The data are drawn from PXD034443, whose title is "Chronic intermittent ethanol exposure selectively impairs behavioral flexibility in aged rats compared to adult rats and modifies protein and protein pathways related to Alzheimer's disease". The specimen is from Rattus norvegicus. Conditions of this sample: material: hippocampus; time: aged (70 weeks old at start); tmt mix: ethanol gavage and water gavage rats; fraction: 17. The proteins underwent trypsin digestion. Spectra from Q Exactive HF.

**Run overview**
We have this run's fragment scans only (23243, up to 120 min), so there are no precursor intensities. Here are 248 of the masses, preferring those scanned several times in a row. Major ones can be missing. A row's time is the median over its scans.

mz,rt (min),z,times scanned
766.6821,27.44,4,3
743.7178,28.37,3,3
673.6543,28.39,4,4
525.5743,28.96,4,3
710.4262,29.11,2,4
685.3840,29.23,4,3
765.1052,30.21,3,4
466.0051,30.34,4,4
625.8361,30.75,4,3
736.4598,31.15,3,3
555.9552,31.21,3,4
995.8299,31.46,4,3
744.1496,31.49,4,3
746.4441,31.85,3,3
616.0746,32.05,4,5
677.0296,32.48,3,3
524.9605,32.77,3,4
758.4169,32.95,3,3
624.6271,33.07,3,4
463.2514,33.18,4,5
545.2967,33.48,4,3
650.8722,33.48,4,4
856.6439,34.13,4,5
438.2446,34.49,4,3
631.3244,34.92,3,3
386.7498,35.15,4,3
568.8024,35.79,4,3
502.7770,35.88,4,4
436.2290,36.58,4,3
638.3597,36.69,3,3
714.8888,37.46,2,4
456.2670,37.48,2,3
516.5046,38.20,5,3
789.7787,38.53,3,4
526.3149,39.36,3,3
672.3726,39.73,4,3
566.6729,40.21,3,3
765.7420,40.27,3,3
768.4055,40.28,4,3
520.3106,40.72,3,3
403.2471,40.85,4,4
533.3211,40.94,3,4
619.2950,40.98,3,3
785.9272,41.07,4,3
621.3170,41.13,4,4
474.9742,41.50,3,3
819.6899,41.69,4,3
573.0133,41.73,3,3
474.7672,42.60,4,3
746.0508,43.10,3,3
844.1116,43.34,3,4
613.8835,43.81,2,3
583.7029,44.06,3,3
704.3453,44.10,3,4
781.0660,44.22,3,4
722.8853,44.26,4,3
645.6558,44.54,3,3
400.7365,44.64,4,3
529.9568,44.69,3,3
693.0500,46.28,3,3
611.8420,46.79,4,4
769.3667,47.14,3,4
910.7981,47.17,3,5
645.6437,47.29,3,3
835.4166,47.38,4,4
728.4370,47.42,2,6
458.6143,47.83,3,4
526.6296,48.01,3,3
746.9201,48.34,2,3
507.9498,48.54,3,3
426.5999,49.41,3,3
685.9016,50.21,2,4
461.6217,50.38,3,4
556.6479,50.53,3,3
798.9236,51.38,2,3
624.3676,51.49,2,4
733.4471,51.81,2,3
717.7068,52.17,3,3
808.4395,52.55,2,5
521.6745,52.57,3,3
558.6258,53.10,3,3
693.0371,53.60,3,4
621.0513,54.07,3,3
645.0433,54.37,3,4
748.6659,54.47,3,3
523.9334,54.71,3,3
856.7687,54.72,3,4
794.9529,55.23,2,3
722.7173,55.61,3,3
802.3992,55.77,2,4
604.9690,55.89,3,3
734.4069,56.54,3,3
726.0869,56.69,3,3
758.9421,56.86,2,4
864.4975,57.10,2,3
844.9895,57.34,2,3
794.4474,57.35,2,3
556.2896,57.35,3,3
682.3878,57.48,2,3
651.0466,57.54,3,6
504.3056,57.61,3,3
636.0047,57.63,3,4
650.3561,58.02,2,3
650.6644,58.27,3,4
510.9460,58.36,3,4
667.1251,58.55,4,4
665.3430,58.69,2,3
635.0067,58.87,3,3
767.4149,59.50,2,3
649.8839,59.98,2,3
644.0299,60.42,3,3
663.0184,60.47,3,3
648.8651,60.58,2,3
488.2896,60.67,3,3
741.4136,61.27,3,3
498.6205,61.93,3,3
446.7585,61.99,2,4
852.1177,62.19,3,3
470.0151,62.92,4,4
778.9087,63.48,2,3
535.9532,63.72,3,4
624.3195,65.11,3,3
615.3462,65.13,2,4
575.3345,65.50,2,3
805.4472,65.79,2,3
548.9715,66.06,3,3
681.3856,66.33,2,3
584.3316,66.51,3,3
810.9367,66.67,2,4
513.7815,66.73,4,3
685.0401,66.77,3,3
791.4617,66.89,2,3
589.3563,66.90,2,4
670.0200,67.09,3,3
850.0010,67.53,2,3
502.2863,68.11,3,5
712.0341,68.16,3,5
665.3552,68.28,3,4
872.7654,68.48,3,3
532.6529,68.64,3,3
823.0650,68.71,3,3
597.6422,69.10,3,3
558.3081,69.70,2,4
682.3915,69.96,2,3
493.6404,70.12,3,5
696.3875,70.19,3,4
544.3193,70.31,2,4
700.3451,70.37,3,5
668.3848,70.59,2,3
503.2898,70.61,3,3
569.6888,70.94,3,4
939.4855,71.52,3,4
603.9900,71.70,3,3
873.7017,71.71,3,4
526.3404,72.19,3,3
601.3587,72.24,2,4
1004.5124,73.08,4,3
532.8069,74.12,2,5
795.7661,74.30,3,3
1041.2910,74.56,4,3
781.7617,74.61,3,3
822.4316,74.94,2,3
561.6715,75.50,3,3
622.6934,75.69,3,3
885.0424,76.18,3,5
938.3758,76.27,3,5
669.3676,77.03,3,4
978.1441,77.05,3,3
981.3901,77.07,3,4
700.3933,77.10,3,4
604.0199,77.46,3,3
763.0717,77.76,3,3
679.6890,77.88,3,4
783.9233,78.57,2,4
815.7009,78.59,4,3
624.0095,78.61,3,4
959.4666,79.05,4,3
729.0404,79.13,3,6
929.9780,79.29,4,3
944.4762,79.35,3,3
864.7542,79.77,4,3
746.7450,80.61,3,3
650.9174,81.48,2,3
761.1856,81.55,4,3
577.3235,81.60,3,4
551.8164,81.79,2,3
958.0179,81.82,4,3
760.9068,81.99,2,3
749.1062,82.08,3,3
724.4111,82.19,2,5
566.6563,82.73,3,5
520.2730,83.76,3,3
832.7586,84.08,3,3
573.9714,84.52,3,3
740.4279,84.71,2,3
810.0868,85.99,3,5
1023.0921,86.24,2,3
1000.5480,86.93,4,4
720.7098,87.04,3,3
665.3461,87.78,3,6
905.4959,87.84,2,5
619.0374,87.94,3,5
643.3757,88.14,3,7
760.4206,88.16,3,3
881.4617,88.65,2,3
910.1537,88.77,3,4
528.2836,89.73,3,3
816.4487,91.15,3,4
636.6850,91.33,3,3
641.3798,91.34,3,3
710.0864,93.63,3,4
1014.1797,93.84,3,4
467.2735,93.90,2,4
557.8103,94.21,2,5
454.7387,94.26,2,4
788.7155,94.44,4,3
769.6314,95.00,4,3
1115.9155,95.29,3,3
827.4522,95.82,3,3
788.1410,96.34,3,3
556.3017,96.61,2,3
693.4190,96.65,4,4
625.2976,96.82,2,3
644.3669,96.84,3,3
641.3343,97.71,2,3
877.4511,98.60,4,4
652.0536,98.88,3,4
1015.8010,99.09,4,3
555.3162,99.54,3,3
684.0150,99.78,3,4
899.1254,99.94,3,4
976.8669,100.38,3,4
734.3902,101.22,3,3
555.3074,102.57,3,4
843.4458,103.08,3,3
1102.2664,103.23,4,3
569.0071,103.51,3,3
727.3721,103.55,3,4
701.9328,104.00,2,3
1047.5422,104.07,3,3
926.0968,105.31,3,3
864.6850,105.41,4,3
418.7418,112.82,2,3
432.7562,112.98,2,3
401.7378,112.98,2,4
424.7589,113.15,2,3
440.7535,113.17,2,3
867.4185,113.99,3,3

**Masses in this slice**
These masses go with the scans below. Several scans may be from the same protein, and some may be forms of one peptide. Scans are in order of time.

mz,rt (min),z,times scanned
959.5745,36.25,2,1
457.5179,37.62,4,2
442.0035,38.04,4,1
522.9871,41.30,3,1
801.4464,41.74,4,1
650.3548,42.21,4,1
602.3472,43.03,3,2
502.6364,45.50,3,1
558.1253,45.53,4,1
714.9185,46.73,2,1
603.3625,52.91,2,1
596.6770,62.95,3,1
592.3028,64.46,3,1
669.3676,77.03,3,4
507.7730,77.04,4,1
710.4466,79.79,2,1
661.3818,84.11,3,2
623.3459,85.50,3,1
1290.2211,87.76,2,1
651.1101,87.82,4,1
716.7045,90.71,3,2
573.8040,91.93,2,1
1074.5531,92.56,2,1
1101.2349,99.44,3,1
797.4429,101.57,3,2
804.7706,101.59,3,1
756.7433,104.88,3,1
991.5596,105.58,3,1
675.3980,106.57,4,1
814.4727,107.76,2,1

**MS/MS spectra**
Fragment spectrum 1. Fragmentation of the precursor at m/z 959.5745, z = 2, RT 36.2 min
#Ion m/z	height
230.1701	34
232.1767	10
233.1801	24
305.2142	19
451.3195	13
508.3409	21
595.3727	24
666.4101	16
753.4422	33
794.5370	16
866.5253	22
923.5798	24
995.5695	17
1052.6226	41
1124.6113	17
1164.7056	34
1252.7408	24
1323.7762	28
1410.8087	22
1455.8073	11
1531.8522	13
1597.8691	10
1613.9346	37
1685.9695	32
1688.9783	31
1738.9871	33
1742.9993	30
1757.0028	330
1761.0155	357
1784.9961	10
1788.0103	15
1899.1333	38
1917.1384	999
Peaks accounted for:
305.2142 → tag ion
451.3195 → y1
508.3409 → y2
595.3727 → y3
666.4101 → y4
753.4422 → y5
794.5370 → b2
866.5253 → y6
923.5798 → b3
995.5695 → y7
1052.6226 → b4
1124.6113 → y8
1252.7408 → b6
1323.7762 → b7
1410.8087 → b8
Proposed peptide: (+304.21)-GK(+304.21)EELSASGK(+304.21)
Reliability: 0.90

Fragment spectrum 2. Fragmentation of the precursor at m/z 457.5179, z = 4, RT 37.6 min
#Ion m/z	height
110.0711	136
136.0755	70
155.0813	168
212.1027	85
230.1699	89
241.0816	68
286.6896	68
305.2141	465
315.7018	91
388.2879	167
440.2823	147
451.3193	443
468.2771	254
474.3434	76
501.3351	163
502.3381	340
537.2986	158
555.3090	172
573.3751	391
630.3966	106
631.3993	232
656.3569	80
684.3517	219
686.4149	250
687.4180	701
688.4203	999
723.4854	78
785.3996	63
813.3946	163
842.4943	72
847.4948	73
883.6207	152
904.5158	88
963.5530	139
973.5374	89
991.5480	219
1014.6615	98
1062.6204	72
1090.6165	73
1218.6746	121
Peaks accounted for:
136.0755 → imm(Y)
305.2141 → tag ion
440.2823 → a1
451.3193 → y1
468.2771 → b1
537.2986 → b2-H2O
555.3090 → b2
656.3569 → a3
684.3517 → b3
785.3996 → a4
813.3946 → b4
883.6207 → y2
1014.6615 → y3
Proposed peptide: (+304.21)-YSEEMK(+304.21)K(+304.21)
Reliability: 0.99

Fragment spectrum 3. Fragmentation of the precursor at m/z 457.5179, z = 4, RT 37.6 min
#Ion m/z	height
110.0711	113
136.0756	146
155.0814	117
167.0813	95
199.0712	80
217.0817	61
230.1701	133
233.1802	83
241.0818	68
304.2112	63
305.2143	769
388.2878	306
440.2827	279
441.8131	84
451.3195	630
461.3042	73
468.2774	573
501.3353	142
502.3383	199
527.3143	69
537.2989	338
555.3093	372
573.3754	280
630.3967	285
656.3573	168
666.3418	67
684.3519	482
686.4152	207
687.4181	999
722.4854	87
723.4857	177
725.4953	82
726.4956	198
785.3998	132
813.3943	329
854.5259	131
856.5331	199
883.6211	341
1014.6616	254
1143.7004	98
The same precursor as scan 2 and at about the same time. The peaks in common include that scan's b1, b2, b3, b4, y1, y2 and y3.
Peaks accounted for:
136.0756 → imm(Y)
199.0712 → int. SE-H2O
217.0817 → int. SE
305.2143 → tag ion
440.2827 → a1
451.3195 → y1
468.2774 → b1
527.3143 → a2
537.2989 → b2-H2O
555.3093 → b2
656.3573 → a3
666.3418 → b3-H2O
684.3519 → b3
785.3998 → a4
813.3943 → b4
883.6211 → y2
1014.6616 → y3
1143.7004 → y4
Proposed peptide: (+304.21)-YSEEMK(+304.21)K(+304.21)
Reliability: 0.99

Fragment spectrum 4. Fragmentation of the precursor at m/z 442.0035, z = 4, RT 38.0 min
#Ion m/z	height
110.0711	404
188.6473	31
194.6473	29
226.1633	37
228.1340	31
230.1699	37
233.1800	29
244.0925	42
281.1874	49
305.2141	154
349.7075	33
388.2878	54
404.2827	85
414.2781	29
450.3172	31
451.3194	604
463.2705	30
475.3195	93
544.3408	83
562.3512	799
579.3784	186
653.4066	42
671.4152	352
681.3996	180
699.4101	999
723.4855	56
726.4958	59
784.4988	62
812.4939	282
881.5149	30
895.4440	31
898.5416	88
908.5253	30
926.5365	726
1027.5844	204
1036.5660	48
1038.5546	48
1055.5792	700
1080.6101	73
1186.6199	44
Peaks accounted for:
110.0711 → imm(H)
226.1633 → y1^2+
228.1340 → int. IN
244.0925 → int. NE
305.2141 → tag ion
404.2827 → b1
451.3194 → y1
475.3195 → b2
544.3408 → b3-H2O
562.3512 → b3
579.3784 → y2
671.4152 → a4
681.3996 → b4-H2O
699.4101 → b4
784.4988 → a5
812.4939 → b5
898.5416 → a6
908.5253 → b6-H2O
926.5365 → b6
1027.5844 → a7
1038.5546 → b7-NH3
1055.5792 → b7
1186.6199 → b8
Proposed peptide: (+304.21)-VASHINEMQK(+304.21)
Reliability: 0.99

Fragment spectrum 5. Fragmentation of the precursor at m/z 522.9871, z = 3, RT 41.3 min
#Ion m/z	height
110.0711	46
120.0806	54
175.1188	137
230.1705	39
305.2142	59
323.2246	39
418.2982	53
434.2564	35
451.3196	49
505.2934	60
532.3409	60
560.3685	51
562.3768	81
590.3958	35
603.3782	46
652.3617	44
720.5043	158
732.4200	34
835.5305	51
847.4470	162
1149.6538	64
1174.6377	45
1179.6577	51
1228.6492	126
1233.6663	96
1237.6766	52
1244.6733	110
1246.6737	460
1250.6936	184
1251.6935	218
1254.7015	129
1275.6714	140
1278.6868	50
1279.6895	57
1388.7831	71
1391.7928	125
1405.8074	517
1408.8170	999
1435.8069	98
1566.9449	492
Peaks accounted for:
175.1188 → y1
305.2142 → tag ion
418.2982 → b1
532.3409 → b2
590.3958 → y2-NH3
603.3782 → b3
720.5043 → y3
732.4200 → b4
835.5305 → y4
847.4470 → b5
1149.6538 → y7
1566.9449 → p
Proposed peptide: (+304.21)-LNAEDIK(+304.21)R
Reliability: 0.90

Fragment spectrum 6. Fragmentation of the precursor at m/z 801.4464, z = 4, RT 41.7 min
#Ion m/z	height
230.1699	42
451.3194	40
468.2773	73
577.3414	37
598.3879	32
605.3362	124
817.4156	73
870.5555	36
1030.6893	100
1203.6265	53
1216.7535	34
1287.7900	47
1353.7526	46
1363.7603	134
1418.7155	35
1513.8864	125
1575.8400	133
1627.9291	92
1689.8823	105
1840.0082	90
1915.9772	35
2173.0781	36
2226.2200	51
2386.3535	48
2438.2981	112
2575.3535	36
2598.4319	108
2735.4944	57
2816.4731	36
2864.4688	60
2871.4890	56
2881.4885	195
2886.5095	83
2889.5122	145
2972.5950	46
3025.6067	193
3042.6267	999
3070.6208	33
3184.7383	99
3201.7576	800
Peaks accounted for:
451.3194 → y1
468.2773 → b1
577.3414 → a2
598.3879 → y2
605.3362 → b2
817.4156 → b4
1030.6893 → y3
1216.7535 → y5
1287.7900 → y6
1363.7603 → b6
1513.8864 → y8
1575.8400 → b8
1627.9291 → y9
1689.8823 → b9
1840.0082 → y11
1915.9772 → b11
2173.0781 → b14
2386.3535 → y13
2598.4319 → y15
2735.4944 → y16
Proposed peptide: (+304.21)-YHPDK(+304.21)NPDNPEAADK(+304.21)FK(+304.21)
Reliability: 0.99

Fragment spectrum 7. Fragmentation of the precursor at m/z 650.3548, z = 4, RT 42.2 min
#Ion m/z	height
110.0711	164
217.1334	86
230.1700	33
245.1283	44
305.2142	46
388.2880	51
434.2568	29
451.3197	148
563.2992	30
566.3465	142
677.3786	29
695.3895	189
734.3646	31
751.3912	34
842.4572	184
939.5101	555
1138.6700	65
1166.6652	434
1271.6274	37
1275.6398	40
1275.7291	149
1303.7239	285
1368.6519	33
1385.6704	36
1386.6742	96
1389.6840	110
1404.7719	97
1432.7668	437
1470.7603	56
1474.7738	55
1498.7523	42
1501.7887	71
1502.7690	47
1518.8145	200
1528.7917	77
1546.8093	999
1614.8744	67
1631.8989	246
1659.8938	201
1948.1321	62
Peaks accounted for:
110.0711 → imm(H)
217.1334 → int. PF-CO
245.1283 → int. PF
305.2142 → tag ion
434.2568 → b1
451.3197 → y1
563.2992 → b2
566.3465 → y2
677.3786 → y3-H2O
695.3895 → y3
734.3646 → b4
842.4572 → y4
939.5101 → y5
1138.6700 → a5
1166.6652 → b5
1275.7291 → a6
1303.7239 → b6
1404.7719 → a7
1432.7668 → b7
1518.8145 → a8
1528.7917 → b8-H2O
1546.8093 → b8
1631.8989 → a9
1659.8938 → b9
Proposed peptide: (+304.21)-EEGNK(+304.21)HENIPFEDK(+304.21)
Reliability: 0.99

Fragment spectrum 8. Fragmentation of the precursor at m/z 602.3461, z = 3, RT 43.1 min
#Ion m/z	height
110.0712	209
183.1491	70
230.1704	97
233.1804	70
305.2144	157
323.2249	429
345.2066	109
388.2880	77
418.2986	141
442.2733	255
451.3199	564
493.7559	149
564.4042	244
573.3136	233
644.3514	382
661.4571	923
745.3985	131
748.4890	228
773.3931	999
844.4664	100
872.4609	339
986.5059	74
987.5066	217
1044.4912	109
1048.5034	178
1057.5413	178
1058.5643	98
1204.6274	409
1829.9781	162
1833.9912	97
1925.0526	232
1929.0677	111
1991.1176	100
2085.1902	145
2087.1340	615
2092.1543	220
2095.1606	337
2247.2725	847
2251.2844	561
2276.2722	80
Peaks accounted for:
110.0712 → imm(H)
305.2144 → tag ion
442.2733 → b1
451.3199 → y1
493.7559 → b6^2+
564.4042 → y2
573.3136 → b2
644.3514 → b3
661.4571 → y3
745.3985 → a4
748.4890 → y4
773.3931 → b4
844.4664 → a5
872.4609 → b5
986.5059 → b6
1057.5413 → b7
Proposed peptide: (+304.21)-HMAEVNASPLK(+304.21)
Reliability: 0.99

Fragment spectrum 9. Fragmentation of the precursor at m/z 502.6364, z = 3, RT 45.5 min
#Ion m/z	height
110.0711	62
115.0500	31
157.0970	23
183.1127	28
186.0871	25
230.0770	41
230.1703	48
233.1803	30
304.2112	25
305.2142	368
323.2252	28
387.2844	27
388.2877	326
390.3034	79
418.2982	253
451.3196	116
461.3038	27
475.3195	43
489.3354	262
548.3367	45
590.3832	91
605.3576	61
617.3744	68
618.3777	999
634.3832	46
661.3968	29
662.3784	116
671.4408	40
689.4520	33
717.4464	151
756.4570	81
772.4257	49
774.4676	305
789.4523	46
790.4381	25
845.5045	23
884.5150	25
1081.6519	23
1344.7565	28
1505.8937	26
Peaks accounted for: none
Proposed peptide: unknown

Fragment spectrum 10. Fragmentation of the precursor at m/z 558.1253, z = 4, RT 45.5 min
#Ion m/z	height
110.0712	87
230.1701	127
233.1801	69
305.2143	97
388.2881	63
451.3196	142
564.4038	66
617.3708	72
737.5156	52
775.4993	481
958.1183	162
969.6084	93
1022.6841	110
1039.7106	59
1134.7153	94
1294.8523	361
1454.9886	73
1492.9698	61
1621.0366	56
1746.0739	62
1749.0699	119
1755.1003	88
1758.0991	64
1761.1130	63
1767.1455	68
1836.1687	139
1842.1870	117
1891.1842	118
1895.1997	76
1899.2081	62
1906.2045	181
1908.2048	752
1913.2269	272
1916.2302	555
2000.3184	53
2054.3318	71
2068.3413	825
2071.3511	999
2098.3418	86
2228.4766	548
Peaks accounted for:
305.2143 → tag ion
451.3196 → y1
564.4038 → y2
737.5156 → b1
775.4993 → y4
1022.6841 → b4
1454.9886 → b5
1492.9698 → y8
Proposed peptide: (+304.21)-K(+304.21)TLAK(+304.21)PNLK(+304.21)
Reliability: 0.90

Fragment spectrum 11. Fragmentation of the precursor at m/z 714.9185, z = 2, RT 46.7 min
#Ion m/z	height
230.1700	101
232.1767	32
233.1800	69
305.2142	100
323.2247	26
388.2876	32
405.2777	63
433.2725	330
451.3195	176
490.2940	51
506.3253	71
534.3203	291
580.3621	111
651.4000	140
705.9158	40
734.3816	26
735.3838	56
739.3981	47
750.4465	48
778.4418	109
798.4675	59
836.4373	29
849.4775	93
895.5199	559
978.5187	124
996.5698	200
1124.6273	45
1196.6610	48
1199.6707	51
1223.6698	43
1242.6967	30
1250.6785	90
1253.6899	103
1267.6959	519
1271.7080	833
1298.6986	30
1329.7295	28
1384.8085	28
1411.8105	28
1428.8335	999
Peaks accounted for:
305.2142 → tag ion
405.2777 → a1
433.2725 → b1
451.3195 → y1
506.3253 → a2
534.3203 → b2
580.3621 → y2
651.4000 → y3
705.9158 → p-H2O^2+
750.4465 → a4
778.4418 → b4
798.4675 → y4
849.4775 → b5
895.5199 → y5
978.5187 → b6
996.5698 → y6
1428.8335 → p
Proposed peptide: (+304.21)-QTPFAEK(+304.21)
Reliability: 0.99

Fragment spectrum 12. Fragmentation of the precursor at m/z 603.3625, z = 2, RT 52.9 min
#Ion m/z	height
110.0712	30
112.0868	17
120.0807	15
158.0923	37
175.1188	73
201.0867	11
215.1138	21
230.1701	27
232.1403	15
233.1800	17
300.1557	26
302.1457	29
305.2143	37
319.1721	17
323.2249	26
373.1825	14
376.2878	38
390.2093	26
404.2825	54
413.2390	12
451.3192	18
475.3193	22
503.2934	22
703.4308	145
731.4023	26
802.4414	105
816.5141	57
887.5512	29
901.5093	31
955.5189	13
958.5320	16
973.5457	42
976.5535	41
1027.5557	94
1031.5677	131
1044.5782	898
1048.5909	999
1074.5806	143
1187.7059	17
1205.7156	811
Peaks accounted for:
112.0868 → imm(R-NH3)
158.0923 → y1-NH3
175.1188 → y1
215.1138 → y2-NH3
232.1403 → y2
302.1457 → y3-NH3
305.2143 → tag ion
319.1721 → y3
373.1825 → y4-NH3
376.2878 → a1
390.2093 → y4
404.2825 → b1
475.3193 → b2
503.2934 → y5
703.4308 → b4
731.4023 → y7
802.4414 → y8
816.5141 → b5
887.5512 → b6
1205.7156 → p
Proposed peptide: (+304.21)-VAEVLASGR
Reliability: 0.99

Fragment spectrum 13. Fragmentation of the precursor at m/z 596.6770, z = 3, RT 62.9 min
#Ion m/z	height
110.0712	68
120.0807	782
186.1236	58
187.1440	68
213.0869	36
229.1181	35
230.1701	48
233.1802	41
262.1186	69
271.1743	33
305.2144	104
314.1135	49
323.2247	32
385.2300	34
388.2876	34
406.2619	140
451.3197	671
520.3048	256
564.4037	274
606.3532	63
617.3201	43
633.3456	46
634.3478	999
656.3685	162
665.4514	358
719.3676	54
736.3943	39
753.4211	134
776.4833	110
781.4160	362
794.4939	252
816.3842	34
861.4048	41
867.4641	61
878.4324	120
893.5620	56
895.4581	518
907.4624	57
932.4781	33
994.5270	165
Peaks accounted for:
120.0807 → imm(F)
229.1181 → int. VE
262.1186 → int. NF
305.2144 → tag ion
406.2619 → b1
451.3197 → y1
520.3048 → b2
564.4037 → y2
606.3532 → a3
617.3201 → b3-NH3
634.3478 → b3
665.4514 → y3
753.4211 → a4
776.4833 → y4-H2O
781.4160 → b4
794.4939 → y4
867.4641 → a5
878.4324 → b5-NH3
893.5620 → y5
895.4581 → b5
994.5270 → b6
Proposed peptide: (+304.21)-TNNFNVETLK(+304.21)
Reliability: 0.99

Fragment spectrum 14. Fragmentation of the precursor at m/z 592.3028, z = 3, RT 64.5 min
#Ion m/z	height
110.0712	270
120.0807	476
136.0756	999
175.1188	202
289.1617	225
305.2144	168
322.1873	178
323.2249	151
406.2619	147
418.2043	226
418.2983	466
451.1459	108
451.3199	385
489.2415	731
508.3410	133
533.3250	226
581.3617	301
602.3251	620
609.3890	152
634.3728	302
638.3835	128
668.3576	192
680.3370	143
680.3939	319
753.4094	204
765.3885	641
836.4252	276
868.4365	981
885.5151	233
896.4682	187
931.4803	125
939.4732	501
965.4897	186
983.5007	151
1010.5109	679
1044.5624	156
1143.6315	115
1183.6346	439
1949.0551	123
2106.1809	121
Peaks accounted for:
136.0756 → imm(Y)
175.1188 → y1
289.1617 → y3
305.2144 → tag ion
418.2043 → y4
418.2983 → b1
451.1459 → int. YGDD
489.2415 → y5
581.3617 → b2
602.3251 → y6
638.3835 → b3
753.4094 → b4
765.3885 → y7
836.4252 → y8
868.4365 → b5
939.4732 → b6
1010.5109 → b7
Proposed peptide: (+304.21)-LYGDDAAYLAEGGR
Reliability: 0.99

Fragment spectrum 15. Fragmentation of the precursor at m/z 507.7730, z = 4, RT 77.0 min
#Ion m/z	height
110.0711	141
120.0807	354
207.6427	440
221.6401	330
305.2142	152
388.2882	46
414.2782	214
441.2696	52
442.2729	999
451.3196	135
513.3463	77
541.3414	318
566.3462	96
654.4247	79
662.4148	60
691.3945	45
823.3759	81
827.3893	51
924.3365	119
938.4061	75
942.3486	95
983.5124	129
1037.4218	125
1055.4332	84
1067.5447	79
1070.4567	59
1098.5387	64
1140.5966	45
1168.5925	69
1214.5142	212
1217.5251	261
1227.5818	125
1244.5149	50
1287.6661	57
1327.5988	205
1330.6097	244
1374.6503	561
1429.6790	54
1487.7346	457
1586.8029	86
Peaks accounted for:
110.0711 → imm(H)
120.0807 → imm(F)
221.6401 → b1^2+
305.2142 → tag ion
414.2782 → a1
442.2729 → b1
451.3196 → y1
513.3463 → a2
541.3414 → b2
566.3462 → y2
654.4247 → b3
1067.5447 → b6
1098.5387 → y6
1140.5966 → a7
1168.5925 → b7
1227.5818 → y7
1374.6503 → y8
1487.7346 → y9
1586.8029 → y10
Proposed peptide: (+304.21)-HVLFEDTFFDK(+304.21) and a sodium ion in place of a proton (+21.982 Da), position not fixed by the fragments
Reliability: 0.90

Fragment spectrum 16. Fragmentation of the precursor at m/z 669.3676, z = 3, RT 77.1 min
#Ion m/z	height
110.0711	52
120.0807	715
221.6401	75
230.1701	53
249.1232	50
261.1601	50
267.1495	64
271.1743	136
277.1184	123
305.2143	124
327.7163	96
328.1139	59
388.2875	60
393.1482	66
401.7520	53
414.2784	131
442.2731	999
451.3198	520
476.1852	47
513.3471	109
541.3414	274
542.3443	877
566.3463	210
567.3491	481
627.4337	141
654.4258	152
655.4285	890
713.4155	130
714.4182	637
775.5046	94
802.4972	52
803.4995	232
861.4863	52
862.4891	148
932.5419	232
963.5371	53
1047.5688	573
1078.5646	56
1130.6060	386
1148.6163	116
Compared with scan 15, the neutral mass is about 21.98 Da lighter. Shared peaks include that scan's b1, b1^2+, b2, b3, y1 and y2.
Peaks accounted for:
110.0711 → imm(H)
120.0807 → imm(F)
221.6401 → b1^2+
271.1743 → b2^2+
305.2143 → tag ion
327.7163 → b3^2+
414.2784 → a1
442.2731 → b1
451.3198 → y1
513.3471 → a2
541.3414 → b2
566.3463 → y2
654.4258 → b3
713.4155 → y3
Proposed peptide: (+304.21)-HVLFEDTFFDK(+304.21)
Reliability: 0.99

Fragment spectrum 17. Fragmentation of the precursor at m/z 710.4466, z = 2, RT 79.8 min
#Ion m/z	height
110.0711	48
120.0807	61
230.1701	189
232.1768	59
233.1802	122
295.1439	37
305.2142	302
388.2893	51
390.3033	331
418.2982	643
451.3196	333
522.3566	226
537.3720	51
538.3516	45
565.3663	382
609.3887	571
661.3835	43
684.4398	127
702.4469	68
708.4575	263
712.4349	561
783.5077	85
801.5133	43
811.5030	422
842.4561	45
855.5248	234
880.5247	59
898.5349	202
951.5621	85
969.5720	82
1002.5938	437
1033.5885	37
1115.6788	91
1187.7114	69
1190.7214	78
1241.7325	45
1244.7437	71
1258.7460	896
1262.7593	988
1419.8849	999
Peaks accounted for:
120.0807 → imm(F)
295.1439 → int. FF
305.2142 → tag ion
390.3033 → a1
418.2982 → b1
451.3196 → y1
522.3566 → y2
537.3720 → a2
565.3663 → b2
609.3887 → y3
684.4398 → a3
708.4575 → y4
712.4349 → b3
783.5077 → a4
811.5030 → b4
855.5248 → y5
880.5247 → b5-H2O
898.5349 → b5
951.5621 → b6-H2O
969.5720 → b6
1002.5938 → y6
1419.8849 → p
Proposed peptide: (+304.21)-IFFVSAK(+304.21)
Reliability: 0.99

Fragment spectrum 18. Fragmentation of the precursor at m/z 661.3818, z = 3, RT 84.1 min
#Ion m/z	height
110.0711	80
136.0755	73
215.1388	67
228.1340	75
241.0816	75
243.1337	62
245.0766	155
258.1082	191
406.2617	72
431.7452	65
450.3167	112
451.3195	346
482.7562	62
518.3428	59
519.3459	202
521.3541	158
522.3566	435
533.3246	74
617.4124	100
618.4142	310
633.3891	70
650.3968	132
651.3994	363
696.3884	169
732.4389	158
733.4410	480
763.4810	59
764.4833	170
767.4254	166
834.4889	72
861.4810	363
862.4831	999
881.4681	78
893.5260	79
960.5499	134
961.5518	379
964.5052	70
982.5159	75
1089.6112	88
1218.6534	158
Peaks accounted for:
215.1388 → int. EL-CO
228.1340 → int. VQ
243.1337 → int. EL
245.0766 → int. DE
258.1082 → int. QE
406.2617 → b1
451.3195 → y1
519.3459 → b2
522.3566 → y2
618.4142 → b3
633.3891 → y3-H2O
651.3994 → y3
733.4410 → b4
764.4833 → y4
834.4889 → a5
862.4831 → b5
893.5260 → y5
961.5518 → b6
1089.6112 → b7
1218.6534 → b8
Proposed peptide: (+304.21)-TLVDEVQELEAK(+304.21)
Reliability: 0.99

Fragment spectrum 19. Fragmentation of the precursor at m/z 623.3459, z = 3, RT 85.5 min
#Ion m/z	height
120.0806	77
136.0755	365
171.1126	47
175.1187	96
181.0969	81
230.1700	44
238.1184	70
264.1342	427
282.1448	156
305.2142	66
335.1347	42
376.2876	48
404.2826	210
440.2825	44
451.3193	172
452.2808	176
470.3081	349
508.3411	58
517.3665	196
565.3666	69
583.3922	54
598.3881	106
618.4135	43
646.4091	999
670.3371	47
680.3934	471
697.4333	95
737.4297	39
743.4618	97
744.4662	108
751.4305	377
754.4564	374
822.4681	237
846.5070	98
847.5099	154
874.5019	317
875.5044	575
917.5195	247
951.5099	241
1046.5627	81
Peaks accounted for:
120.0806 → imm(F)
136.0755 → imm(Y)
175.1187 → y1
305.2142 → tag ion
335.1347 → int. YGN
452.2808 → b1
470.3081 → y4
565.3666 → b2
583.3922 → y5
680.3934 → b3
697.4333 → y6
737.4297 → y7-NH3
751.4305 → b4
754.4564 → y7
822.4681 → b5
917.5195 → y8
951.5099 → b6
1046.5627 → y9
Proposed peptide: (+304.21)-FLDAAEYGNIPVVR
Reliability: 0.99

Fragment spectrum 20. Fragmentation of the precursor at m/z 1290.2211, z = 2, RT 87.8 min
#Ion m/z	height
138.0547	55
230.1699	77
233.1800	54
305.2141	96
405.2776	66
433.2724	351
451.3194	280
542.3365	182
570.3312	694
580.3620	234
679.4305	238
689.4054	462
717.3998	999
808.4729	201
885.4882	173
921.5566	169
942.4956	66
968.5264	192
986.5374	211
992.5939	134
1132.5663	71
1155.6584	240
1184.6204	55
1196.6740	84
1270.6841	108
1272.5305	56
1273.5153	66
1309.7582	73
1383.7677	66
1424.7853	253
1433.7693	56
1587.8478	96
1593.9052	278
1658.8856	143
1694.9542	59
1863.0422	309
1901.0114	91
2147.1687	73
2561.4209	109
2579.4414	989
Peaks accounted for:
305.2141 → tag ion
405.2776 → a1
433.2724 → b1
451.3194 → y1
542.3365 → a2
570.3312 → b2
580.3620 → y2
679.4305 → y3
689.4054 → a3
717.3998 → b3
808.4729 → y4
885.4882 → b5
921.5566 → y5
942.4956 → b14-NH3^2+
968.5264 → b6-H2O
986.5374 → b6
992.5939 → y6
1155.6584 → y7
1196.6740 → b8
1270.6841 → y8
1309.7582 → b9
1383.7677 → y9
1424.7853 → b10
1587.8478 → b11
1593.9052 → y11
1658.8856 → b12
1694.9542 → y12
1863.0422 → y14
1901.0114 → b14
2147.1687 → y16
2579.4414 → p
Proposed peptide: (+304.21)-QHFPATPLLDYALEVEK(+304.21)
Reliability: 0.99

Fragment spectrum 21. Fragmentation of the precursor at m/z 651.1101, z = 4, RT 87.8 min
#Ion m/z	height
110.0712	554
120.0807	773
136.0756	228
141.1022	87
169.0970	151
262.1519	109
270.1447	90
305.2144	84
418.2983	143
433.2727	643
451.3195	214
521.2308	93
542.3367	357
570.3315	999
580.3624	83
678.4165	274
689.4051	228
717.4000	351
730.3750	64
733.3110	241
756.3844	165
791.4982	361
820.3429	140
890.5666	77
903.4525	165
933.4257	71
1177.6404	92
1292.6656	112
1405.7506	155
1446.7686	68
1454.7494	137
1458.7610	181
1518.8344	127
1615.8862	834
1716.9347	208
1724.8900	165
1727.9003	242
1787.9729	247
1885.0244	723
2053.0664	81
Compared with scan 20, the neutral mass is about 21.98 Da heavier. The peaks in common include that scan's b1, b2, b3, y1 and y2. Shifted by that mass: that scan's b10 to 1446.7686, y8 to 1292.6656, y9 to 1405.7506, y11 to 1615.8862, y12 to 1716.9347.
Peaks accounted for:
110.0712 → imm(H)
120.0807 → imm(F)
136.0756 → imm(Y)
141.1022 → int. PA-CO
169.0970 → int. PA
270.1447 → int. PAT
305.2144 → tag ion
433.2727 → b1
451.3195 → y1
542.3367 → a2
570.3315 → b2
580.3624 → y2
689.4051 → a3
717.4000 → b3
1292.6656 → y8
1405.7506 → y9
1446.7686 → b10
1518.8344 → y10
1615.8862 → y11
1716.9347 → y12
1787.9729 → y13
1885.0244 → y14
Proposed peptide: (+304.21)-QHFPATPLLDYALEVEK(+304.21) and a sodium ion in place of a proton (+21.982 Da), position not fixed by the fragments
Reliability: 0.90

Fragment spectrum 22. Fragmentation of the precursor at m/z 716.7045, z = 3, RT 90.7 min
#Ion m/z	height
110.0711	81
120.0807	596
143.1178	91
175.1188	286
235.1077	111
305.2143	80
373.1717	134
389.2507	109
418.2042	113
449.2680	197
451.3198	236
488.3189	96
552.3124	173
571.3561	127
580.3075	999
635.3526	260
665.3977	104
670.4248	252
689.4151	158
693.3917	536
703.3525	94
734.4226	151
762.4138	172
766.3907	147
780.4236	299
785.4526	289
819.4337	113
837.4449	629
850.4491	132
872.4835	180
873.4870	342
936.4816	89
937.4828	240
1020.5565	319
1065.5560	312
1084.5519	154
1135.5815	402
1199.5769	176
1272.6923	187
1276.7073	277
Peaks accounted for:
120.0807 → imm(F)
175.1188 → y1
235.1077 → int. FS
305.2143 → tag ion
373.1717 → int. SGLD
389.2507 → y3
449.2680 → b2
488.3189 → y4
552.3124 → a3
571.3561 → y5-CH4SO
580.3075 → b3
635.3526 → y5
665.3977 → a4
670.4248 → y6-CH4SO
693.3917 → b4
734.4226 → y6
762.4138 → b5-H2O
780.4236 → b5
785.4526 → y7-CH4SO
819.4337 → b6-H2O
837.4449 → b6
872.4835 → y8-CH4SO
936.4816 → y8
1065.5560 → b8
Proposed peptide: (+304.21)-SGMISGLDFSDVM(+15.99)VTIR
Reliability: 0.99

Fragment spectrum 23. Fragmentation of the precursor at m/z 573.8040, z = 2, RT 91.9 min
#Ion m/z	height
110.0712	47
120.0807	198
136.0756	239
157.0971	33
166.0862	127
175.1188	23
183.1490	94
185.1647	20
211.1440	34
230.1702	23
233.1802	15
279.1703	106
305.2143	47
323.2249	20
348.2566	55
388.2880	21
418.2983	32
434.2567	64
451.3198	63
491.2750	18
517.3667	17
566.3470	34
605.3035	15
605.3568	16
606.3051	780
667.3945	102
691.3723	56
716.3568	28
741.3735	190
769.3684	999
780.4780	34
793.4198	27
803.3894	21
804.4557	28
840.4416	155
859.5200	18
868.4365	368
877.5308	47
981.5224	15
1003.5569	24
Peaks accounted for:
120.0807 → imm(F)
136.0756 → imm(Y)
166.0862 → y1
279.1703 → y2
305.2143 → tag ion
434.2567 → b1
491.2750 → b2
606.3051 → b3
741.3735 → a4
769.3684 → b4
840.4416 → a5
868.4365 → b5
981.5224 → b6
Proposed peptide: (+304.21)-EGDYVLF
Reliability: 0.99

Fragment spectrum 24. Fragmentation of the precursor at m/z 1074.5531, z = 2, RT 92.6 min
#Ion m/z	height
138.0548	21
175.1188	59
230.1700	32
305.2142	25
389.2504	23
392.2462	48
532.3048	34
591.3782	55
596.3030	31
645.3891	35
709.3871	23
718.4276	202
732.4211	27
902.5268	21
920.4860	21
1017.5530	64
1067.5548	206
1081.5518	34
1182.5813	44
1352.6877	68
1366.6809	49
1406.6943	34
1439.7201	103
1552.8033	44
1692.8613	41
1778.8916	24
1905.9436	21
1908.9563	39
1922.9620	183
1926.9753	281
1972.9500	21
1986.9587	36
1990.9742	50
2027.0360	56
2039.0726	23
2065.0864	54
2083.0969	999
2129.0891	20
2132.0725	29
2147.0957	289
Peaks accounted for:
175.1188 → y1
305.2142 → tag ion
389.2504 → y3
392.2462 → b1
532.3048 → b3-CH4SO
596.3030 → b3
645.3891 → b4-CH4SO
709.3871 → b4
718.4276 → y6
732.4211 → b5-CH4SO
902.5268 → b7-CH4SO
920.4860 → y8
1017.5530 → b8-CH4SO
1067.5548 → y9
1081.5518 → b8
1182.5813 → y10
1352.6877 → y12
1366.6809 → b11-CH4SO
1439.7201 → y13
1552.8033 → y14
1692.8613 → y16-CH4SO
Proposed peptide: (+304.21)-SGM(+15.99)ISGLDFSDVMVTIR
Reliability: 0.99

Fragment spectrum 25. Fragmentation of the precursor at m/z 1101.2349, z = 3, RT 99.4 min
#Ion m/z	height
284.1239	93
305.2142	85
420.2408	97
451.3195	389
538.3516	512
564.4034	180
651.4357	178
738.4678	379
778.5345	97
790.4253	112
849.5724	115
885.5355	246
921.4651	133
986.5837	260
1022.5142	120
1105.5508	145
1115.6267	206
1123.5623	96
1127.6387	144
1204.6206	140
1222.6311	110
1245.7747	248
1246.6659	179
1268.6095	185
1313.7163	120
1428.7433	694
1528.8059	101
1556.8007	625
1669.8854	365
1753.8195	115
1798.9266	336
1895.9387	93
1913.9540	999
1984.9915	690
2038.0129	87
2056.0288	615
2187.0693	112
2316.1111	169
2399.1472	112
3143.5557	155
Peaks accounted for:
305.2142 → tag ion
420.2408 → b1
451.3195 → y1
538.3516 → y2
651.4357 → y3
738.4678 → y4
885.5355 → y5
986.5837 → y6
1115.6267 → y7
1127.6387 → b5
1246.6659 → y8
1313.7163 → b6
1428.7433 → b7
1528.8059 → a8
1556.8007 → b8
1669.8854 → b9
1798.9266 → b10
1895.9387 → b11-H2O
1913.9540 → b11
1984.9915 → b12
2038.0129 → b13-H2O
2056.0288 → b13
2187.0693 → b14
2316.1111 → b15
2399.1472 → b16-H2O
Proposed peptide: (+304.21)-DK(+304.21)GSMWDQLEDAAMETFSISK(+304.21)
Reliability: 0.99

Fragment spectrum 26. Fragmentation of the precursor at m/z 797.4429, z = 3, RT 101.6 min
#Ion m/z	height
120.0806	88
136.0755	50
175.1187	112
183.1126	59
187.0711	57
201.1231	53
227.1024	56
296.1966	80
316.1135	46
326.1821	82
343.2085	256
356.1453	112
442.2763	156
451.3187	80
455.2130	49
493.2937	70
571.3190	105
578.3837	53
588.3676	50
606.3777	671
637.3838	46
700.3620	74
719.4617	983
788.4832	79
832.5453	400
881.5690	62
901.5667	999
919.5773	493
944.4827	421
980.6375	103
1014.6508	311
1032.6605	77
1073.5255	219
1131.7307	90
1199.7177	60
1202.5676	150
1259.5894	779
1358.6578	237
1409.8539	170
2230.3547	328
Peaks accounted for:
120.0806 → imm(F)
175.1187 → y1
183.1126 → int. SL-H2O
187.0711 → int. GE
201.1231 → int. SL
227.1024 → int. PE
316.1135 → int. GEE
326.1821 → y3-NH3
343.2085 → y3
356.1453 → int. PEE
442.2763 → y4
455.2130 → int. PEEV
493.2937 → b2
571.3190 → y5
578.3837 → a3
588.3676 → b3-H2O
606.3777 → b3
700.3620 → y6
719.4617 → b4
832.5453 → b5
901.5667 → b6-H2O
919.5773 → b6
944.4827 → y8
1014.6508 → b7-H2O
1032.6605 → b7
1073.5255 → y9
1131.7307 → b8
1202.5676 → y10
1259.5894 → y11
1358.6578 → y12
Proposed peptide: (+304.21)-TSLILSLVGEEFPEEVPAR
Reliability: 0.99

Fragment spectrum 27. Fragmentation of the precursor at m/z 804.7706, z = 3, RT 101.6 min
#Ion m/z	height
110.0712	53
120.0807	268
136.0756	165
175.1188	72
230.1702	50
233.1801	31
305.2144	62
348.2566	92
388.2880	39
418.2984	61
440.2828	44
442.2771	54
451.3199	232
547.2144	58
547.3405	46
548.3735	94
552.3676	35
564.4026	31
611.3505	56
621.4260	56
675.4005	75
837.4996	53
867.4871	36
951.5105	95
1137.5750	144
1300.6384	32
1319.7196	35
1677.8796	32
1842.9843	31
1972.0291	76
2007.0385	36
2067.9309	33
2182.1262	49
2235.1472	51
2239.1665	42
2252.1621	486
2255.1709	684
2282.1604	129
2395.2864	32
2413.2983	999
Peaks accounted for:
120.0807 → imm(F)
175.1188 → y1
305.2144 → tag ion
442.2771 → y4
951.5105 → y17-H2O^2+
2007.0385 → y18
Proposed peptide: (+304.21)-TSLILSLVGEEFPEEVPAR, carrying a sodium ion in place of a proton (+21.982 Da) at an undetermined site
Reliability: 0.30
Competing matches: (+304.21)-LLDC(+57.02)YRSSSTDFVLK(+304.21) [0.05]; other [0.65]

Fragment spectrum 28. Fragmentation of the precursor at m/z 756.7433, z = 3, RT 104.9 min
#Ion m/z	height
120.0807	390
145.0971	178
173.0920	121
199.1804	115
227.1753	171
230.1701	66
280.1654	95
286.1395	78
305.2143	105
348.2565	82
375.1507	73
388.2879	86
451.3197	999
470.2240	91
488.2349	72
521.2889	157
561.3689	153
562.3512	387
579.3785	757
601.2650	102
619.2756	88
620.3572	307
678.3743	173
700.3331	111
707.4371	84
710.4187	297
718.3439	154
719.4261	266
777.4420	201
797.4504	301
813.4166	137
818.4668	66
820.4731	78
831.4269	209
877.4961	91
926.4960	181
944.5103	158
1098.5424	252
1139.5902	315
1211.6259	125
Peaks accounted for:
145.0971 → a2
173.0920 → b2
199.1804 → int. LL-CO
227.1753 → int. LL
286.1395 → int. LGD
305.2143 → tag ion
375.1507 → b4
451.3197 → y1
470.2240 → b5-H2O
488.2349 → b5
561.3689 → y2-H2O
562.3512 → y2-NH3
579.3785 → y2
601.2650 → b6-H2O
619.2756 → b6
700.3331 → b7-H2O
710.4187 → y3
718.3439 → b7
797.4504 → y4
813.4166 → b8-H2O
831.4269 → b8
926.4960 → y5
944.5103 → b9
1098.5424 → y7
1211.6259 → y8
Proposed peptide: TASDLMVLLLLGDESMQK(+304.21)
Reliability: 0.99

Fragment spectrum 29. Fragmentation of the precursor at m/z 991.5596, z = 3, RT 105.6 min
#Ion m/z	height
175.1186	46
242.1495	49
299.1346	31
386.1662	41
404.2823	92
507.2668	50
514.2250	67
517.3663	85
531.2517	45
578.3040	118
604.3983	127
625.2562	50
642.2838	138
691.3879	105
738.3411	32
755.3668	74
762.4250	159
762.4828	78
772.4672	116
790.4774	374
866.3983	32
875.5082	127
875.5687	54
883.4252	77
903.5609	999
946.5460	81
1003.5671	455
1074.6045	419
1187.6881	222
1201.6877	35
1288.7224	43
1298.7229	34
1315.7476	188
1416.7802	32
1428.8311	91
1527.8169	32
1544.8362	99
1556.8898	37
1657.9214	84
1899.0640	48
Peaks accounted for:
175.1186 → y1
242.1495 → int. QL
299.1346 → int. PSN
386.1662 → int. PSNS
404.2823 → b1
507.2668 → y4
514.2250 → int. PSNSQ
517.3663 → b2
578.3040 → y5
604.3983 → b3
642.2838 → int. PSNSQQ
691.3879 → y6
762.4250 → y7
762.4828 → a4
772.4672 → b4-H2O
790.4774 → b4
875.5082 → y8
875.5687 → a5
903.5609 → b5
946.5460 → y9
1003.5671 → y10
1074.6045 → y11
1187.6881 → y12
1201.6877 → b8
1288.7224 → b9
1298.7229 → y13-NH3
1315.7476 → y13
1416.7802 → b10
1428.8311 → y14
1527.8169 → b11-NH3
1544.8362 → b11
1556.8898 → y15
1657.9214 → b12
1899.0640 → b14
Proposed peptide: (+304.21)-VLSWIPSNSQQLQLAGALAIANFAR
Reliability: 0.99

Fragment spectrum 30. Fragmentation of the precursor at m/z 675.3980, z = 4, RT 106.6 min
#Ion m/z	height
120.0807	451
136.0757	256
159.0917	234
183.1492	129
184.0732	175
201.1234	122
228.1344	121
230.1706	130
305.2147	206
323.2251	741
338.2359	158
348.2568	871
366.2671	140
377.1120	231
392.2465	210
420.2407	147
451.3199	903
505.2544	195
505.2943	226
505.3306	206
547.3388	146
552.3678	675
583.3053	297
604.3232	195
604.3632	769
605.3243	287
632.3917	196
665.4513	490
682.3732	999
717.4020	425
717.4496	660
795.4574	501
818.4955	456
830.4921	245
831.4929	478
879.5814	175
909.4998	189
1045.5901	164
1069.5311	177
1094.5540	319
Peaks accounted for:
136.0757 → imm(Y)
305.2147 → tag ion
392.2465 → a1
420.2407 → b1
451.3199 → y1
552.3678 → y2
583.3053 → b2
665.4513 → y3
682.3732 → b3
795.4574 → b4
879.5814 → y5
909.4998 → b5
1069.5311 → b6
Proposed peptide: (+304.21)-DYVLNC(+57.02)SILNPLLTLLTK(+304.21)
Reliability: 0.99

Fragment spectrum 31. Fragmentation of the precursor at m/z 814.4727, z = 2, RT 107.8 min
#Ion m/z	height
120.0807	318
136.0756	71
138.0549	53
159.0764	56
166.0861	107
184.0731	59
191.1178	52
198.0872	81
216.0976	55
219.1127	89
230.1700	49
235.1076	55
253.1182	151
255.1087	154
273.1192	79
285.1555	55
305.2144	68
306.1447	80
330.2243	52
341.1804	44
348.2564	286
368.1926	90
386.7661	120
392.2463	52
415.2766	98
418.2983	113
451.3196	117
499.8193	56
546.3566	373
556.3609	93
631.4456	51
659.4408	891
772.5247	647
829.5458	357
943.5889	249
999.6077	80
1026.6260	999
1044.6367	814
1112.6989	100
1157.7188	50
Peaks accounted for:
120.0807 → imm(F)
159.0764 → int. AS
166.0861 → y1
191.1178 → int. FA-CO
198.0872 → int. NT-H2O
216.0976 → int. NT
219.1127 → int. FA
235.1076 → y2-H2O
253.1182 → y2
255.1087 → int. GNT-H2O
273.1192 → int. GNT
285.1555 → int. LGN
305.2144 → tag ion
306.1447 → y3-H2O
418.2983 → b1
546.3566 → b3
631.4456 → a4
659.4408 → b4
772.5247 → b5
829.5458 → b6
943.5889 → b7
1026.6260 → b8-H2O
1044.6367 → b8
1157.7188 → b9
Proposed peptide: (+304.21)-LGAILGNTIFASF
Reliability: 0.99

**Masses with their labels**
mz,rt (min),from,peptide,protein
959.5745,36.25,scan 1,(+304.21)-GK(+304.21)EELSASGK(+304.21),Aifm3
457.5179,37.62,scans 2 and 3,(+304.21)-YSEEMK(+304.21)K(+304.21),Pura
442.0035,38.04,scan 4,(+304.21)-VASHINEMQK(+304.21),Tiam1
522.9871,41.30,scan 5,(+304.21)-LNAEDIK(+304.21)R,Acly
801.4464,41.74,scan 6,(+304.21)-YHPDK(+304.21)NPDNPEAADK(+304.21)FK(+304.21),Dnajc5
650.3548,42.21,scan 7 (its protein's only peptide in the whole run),(+304.21)-EEGNK(+304.21)HENIPFEDK(+304.21),Casd1 (rests on one peptide)
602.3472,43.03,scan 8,(+304.21)-HMAEVNASPLK(+304.21),Mfn2
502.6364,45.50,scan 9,unassigned,-
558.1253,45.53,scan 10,(+304.21)-K(+304.21)TLAK(+304.21)PNLK(+304.21),Hadhb
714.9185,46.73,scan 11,(+304.21)-QTPFAEK(+304.21),Madd
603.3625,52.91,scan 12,(+304.21)-VAEVLASGR,Aifm3
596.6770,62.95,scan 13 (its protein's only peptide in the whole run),(+304.21)-TNNFNVETLK(+304.21),Gys1 (or a close relative) (rests on one peptide)
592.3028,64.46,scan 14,(+304.21)-LYGDDAAYLAEGGR,Tiam1
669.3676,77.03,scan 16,(+304.21)-HVLFEDTFFDK(+304.21),Sv2b
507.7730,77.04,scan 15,(+304.21)-HVLFEDTFFDK(+304.21) + a sodium ion in place of a proton (+21.982 Da) (site open),Sv2b
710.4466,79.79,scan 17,(+304.21)-IFFVSAK(+304.21),Mfn2 (or a close relative)
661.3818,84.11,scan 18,(+304.21)-TLVDEVQELEAK(+304.21),Atp8a1
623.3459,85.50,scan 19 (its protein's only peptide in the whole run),(+304.21)-FLDAAEYGNIPVVR,Trpc6 (rests on one peptide)
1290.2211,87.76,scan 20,(+304.21)-QHFPATPLLDYALEVEK(+304.21),Acly
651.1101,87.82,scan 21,(+304.21)-QHFPATPLLDYALEVEK(+304.21) + a sodium ion in place of a proton (+21.982 Da) (site open),Acly
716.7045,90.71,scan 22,(+304.21)-SGMISGLDFSDVM(+15.99)VTIR,Slc25a12
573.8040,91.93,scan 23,(+304.21)-EGDYVLF,Acly
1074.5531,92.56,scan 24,(+304.21)-SGM(+15.99)ISGLDFSDVMVTIR,Slc25a12
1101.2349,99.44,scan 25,(+304.21)-DK(+304.21)GSMWDQLEDAAMETFSISK(+304.21),Madd
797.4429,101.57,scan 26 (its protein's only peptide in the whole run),(+304.21)-TSLILSLVGEEFPEEVPAR,Rhot2 (rests on one peptide)
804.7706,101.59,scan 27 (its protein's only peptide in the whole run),"(+304.21)-TSLILSLVGEEFPEEVPAR, carrying a sodium ion in place of a proton (+21.982 Da) at an undetermined site (only a guess)","Rhot2, if the peptide is right (rests on one peptide)"
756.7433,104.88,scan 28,TASDLMVLLLLGDESMQK(+304.21),Rap1gds1
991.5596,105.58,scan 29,(+304.21)-VLSWIPSNSQQLQLAGALAIANFAR,Rap1gds1
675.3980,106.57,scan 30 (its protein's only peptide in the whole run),(+304.21)-DYVLNC(+57.02)SILNPLLTLLTK(+304.21),a variant or close relative of Kpna1 (rests on one peptide)
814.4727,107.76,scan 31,(+304.21)-LGAILGNTIFASF,Sv2b

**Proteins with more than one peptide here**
- Scans 1 and 12: 2 peptides of Apoptosis-inducing factor 3 (Aifm3, D3ZF03). These scans cover residues 25-34 and 569-577 of its 604 residues.
- Scans 4 and 14: 2 peptides of TIAM Rac1 associated GEF 1 (Tiam1, A0ABK0LCY7). These scans cover residues 153-166 and 1245-1254 of its 1609 residues.
- Scans 5, 20, 21 and 23: 3 peptides of ATP-citrate synthase (Acly, P16638). These scans cover residues 128-134, 160-167 and 995-1011 of its 1100 residues.
- Scans 8 and 17: 2 peptides of Mitofusin-2 (Mfn2, Q8R500). These scans cover residues 20-30 and 301-307 of its 757 residues. 1 of the peptides could also come from a close relative.
- Scans 11 and 25: 2 peptides of MAP kinase-activating death domain protein (Madd, O08873). These scans cover residues 534-540 and 1247-1267 of its 1602 residues.
- Scans 15, 16 and 31: 2 peptides of Synaptic vesicle glycoprotein 2B (Sv2b, Q63564). These scans cover residues 466-476 and 636-648 of its 683 residues.
- Scans 28 and 29: 2 peptides of Rap1 GTPase-GDP dissociation stimulator 1 (Rap1gds1, F1M7Y3). These scans cover residues 242-259 and 272-296 of its 558 residues.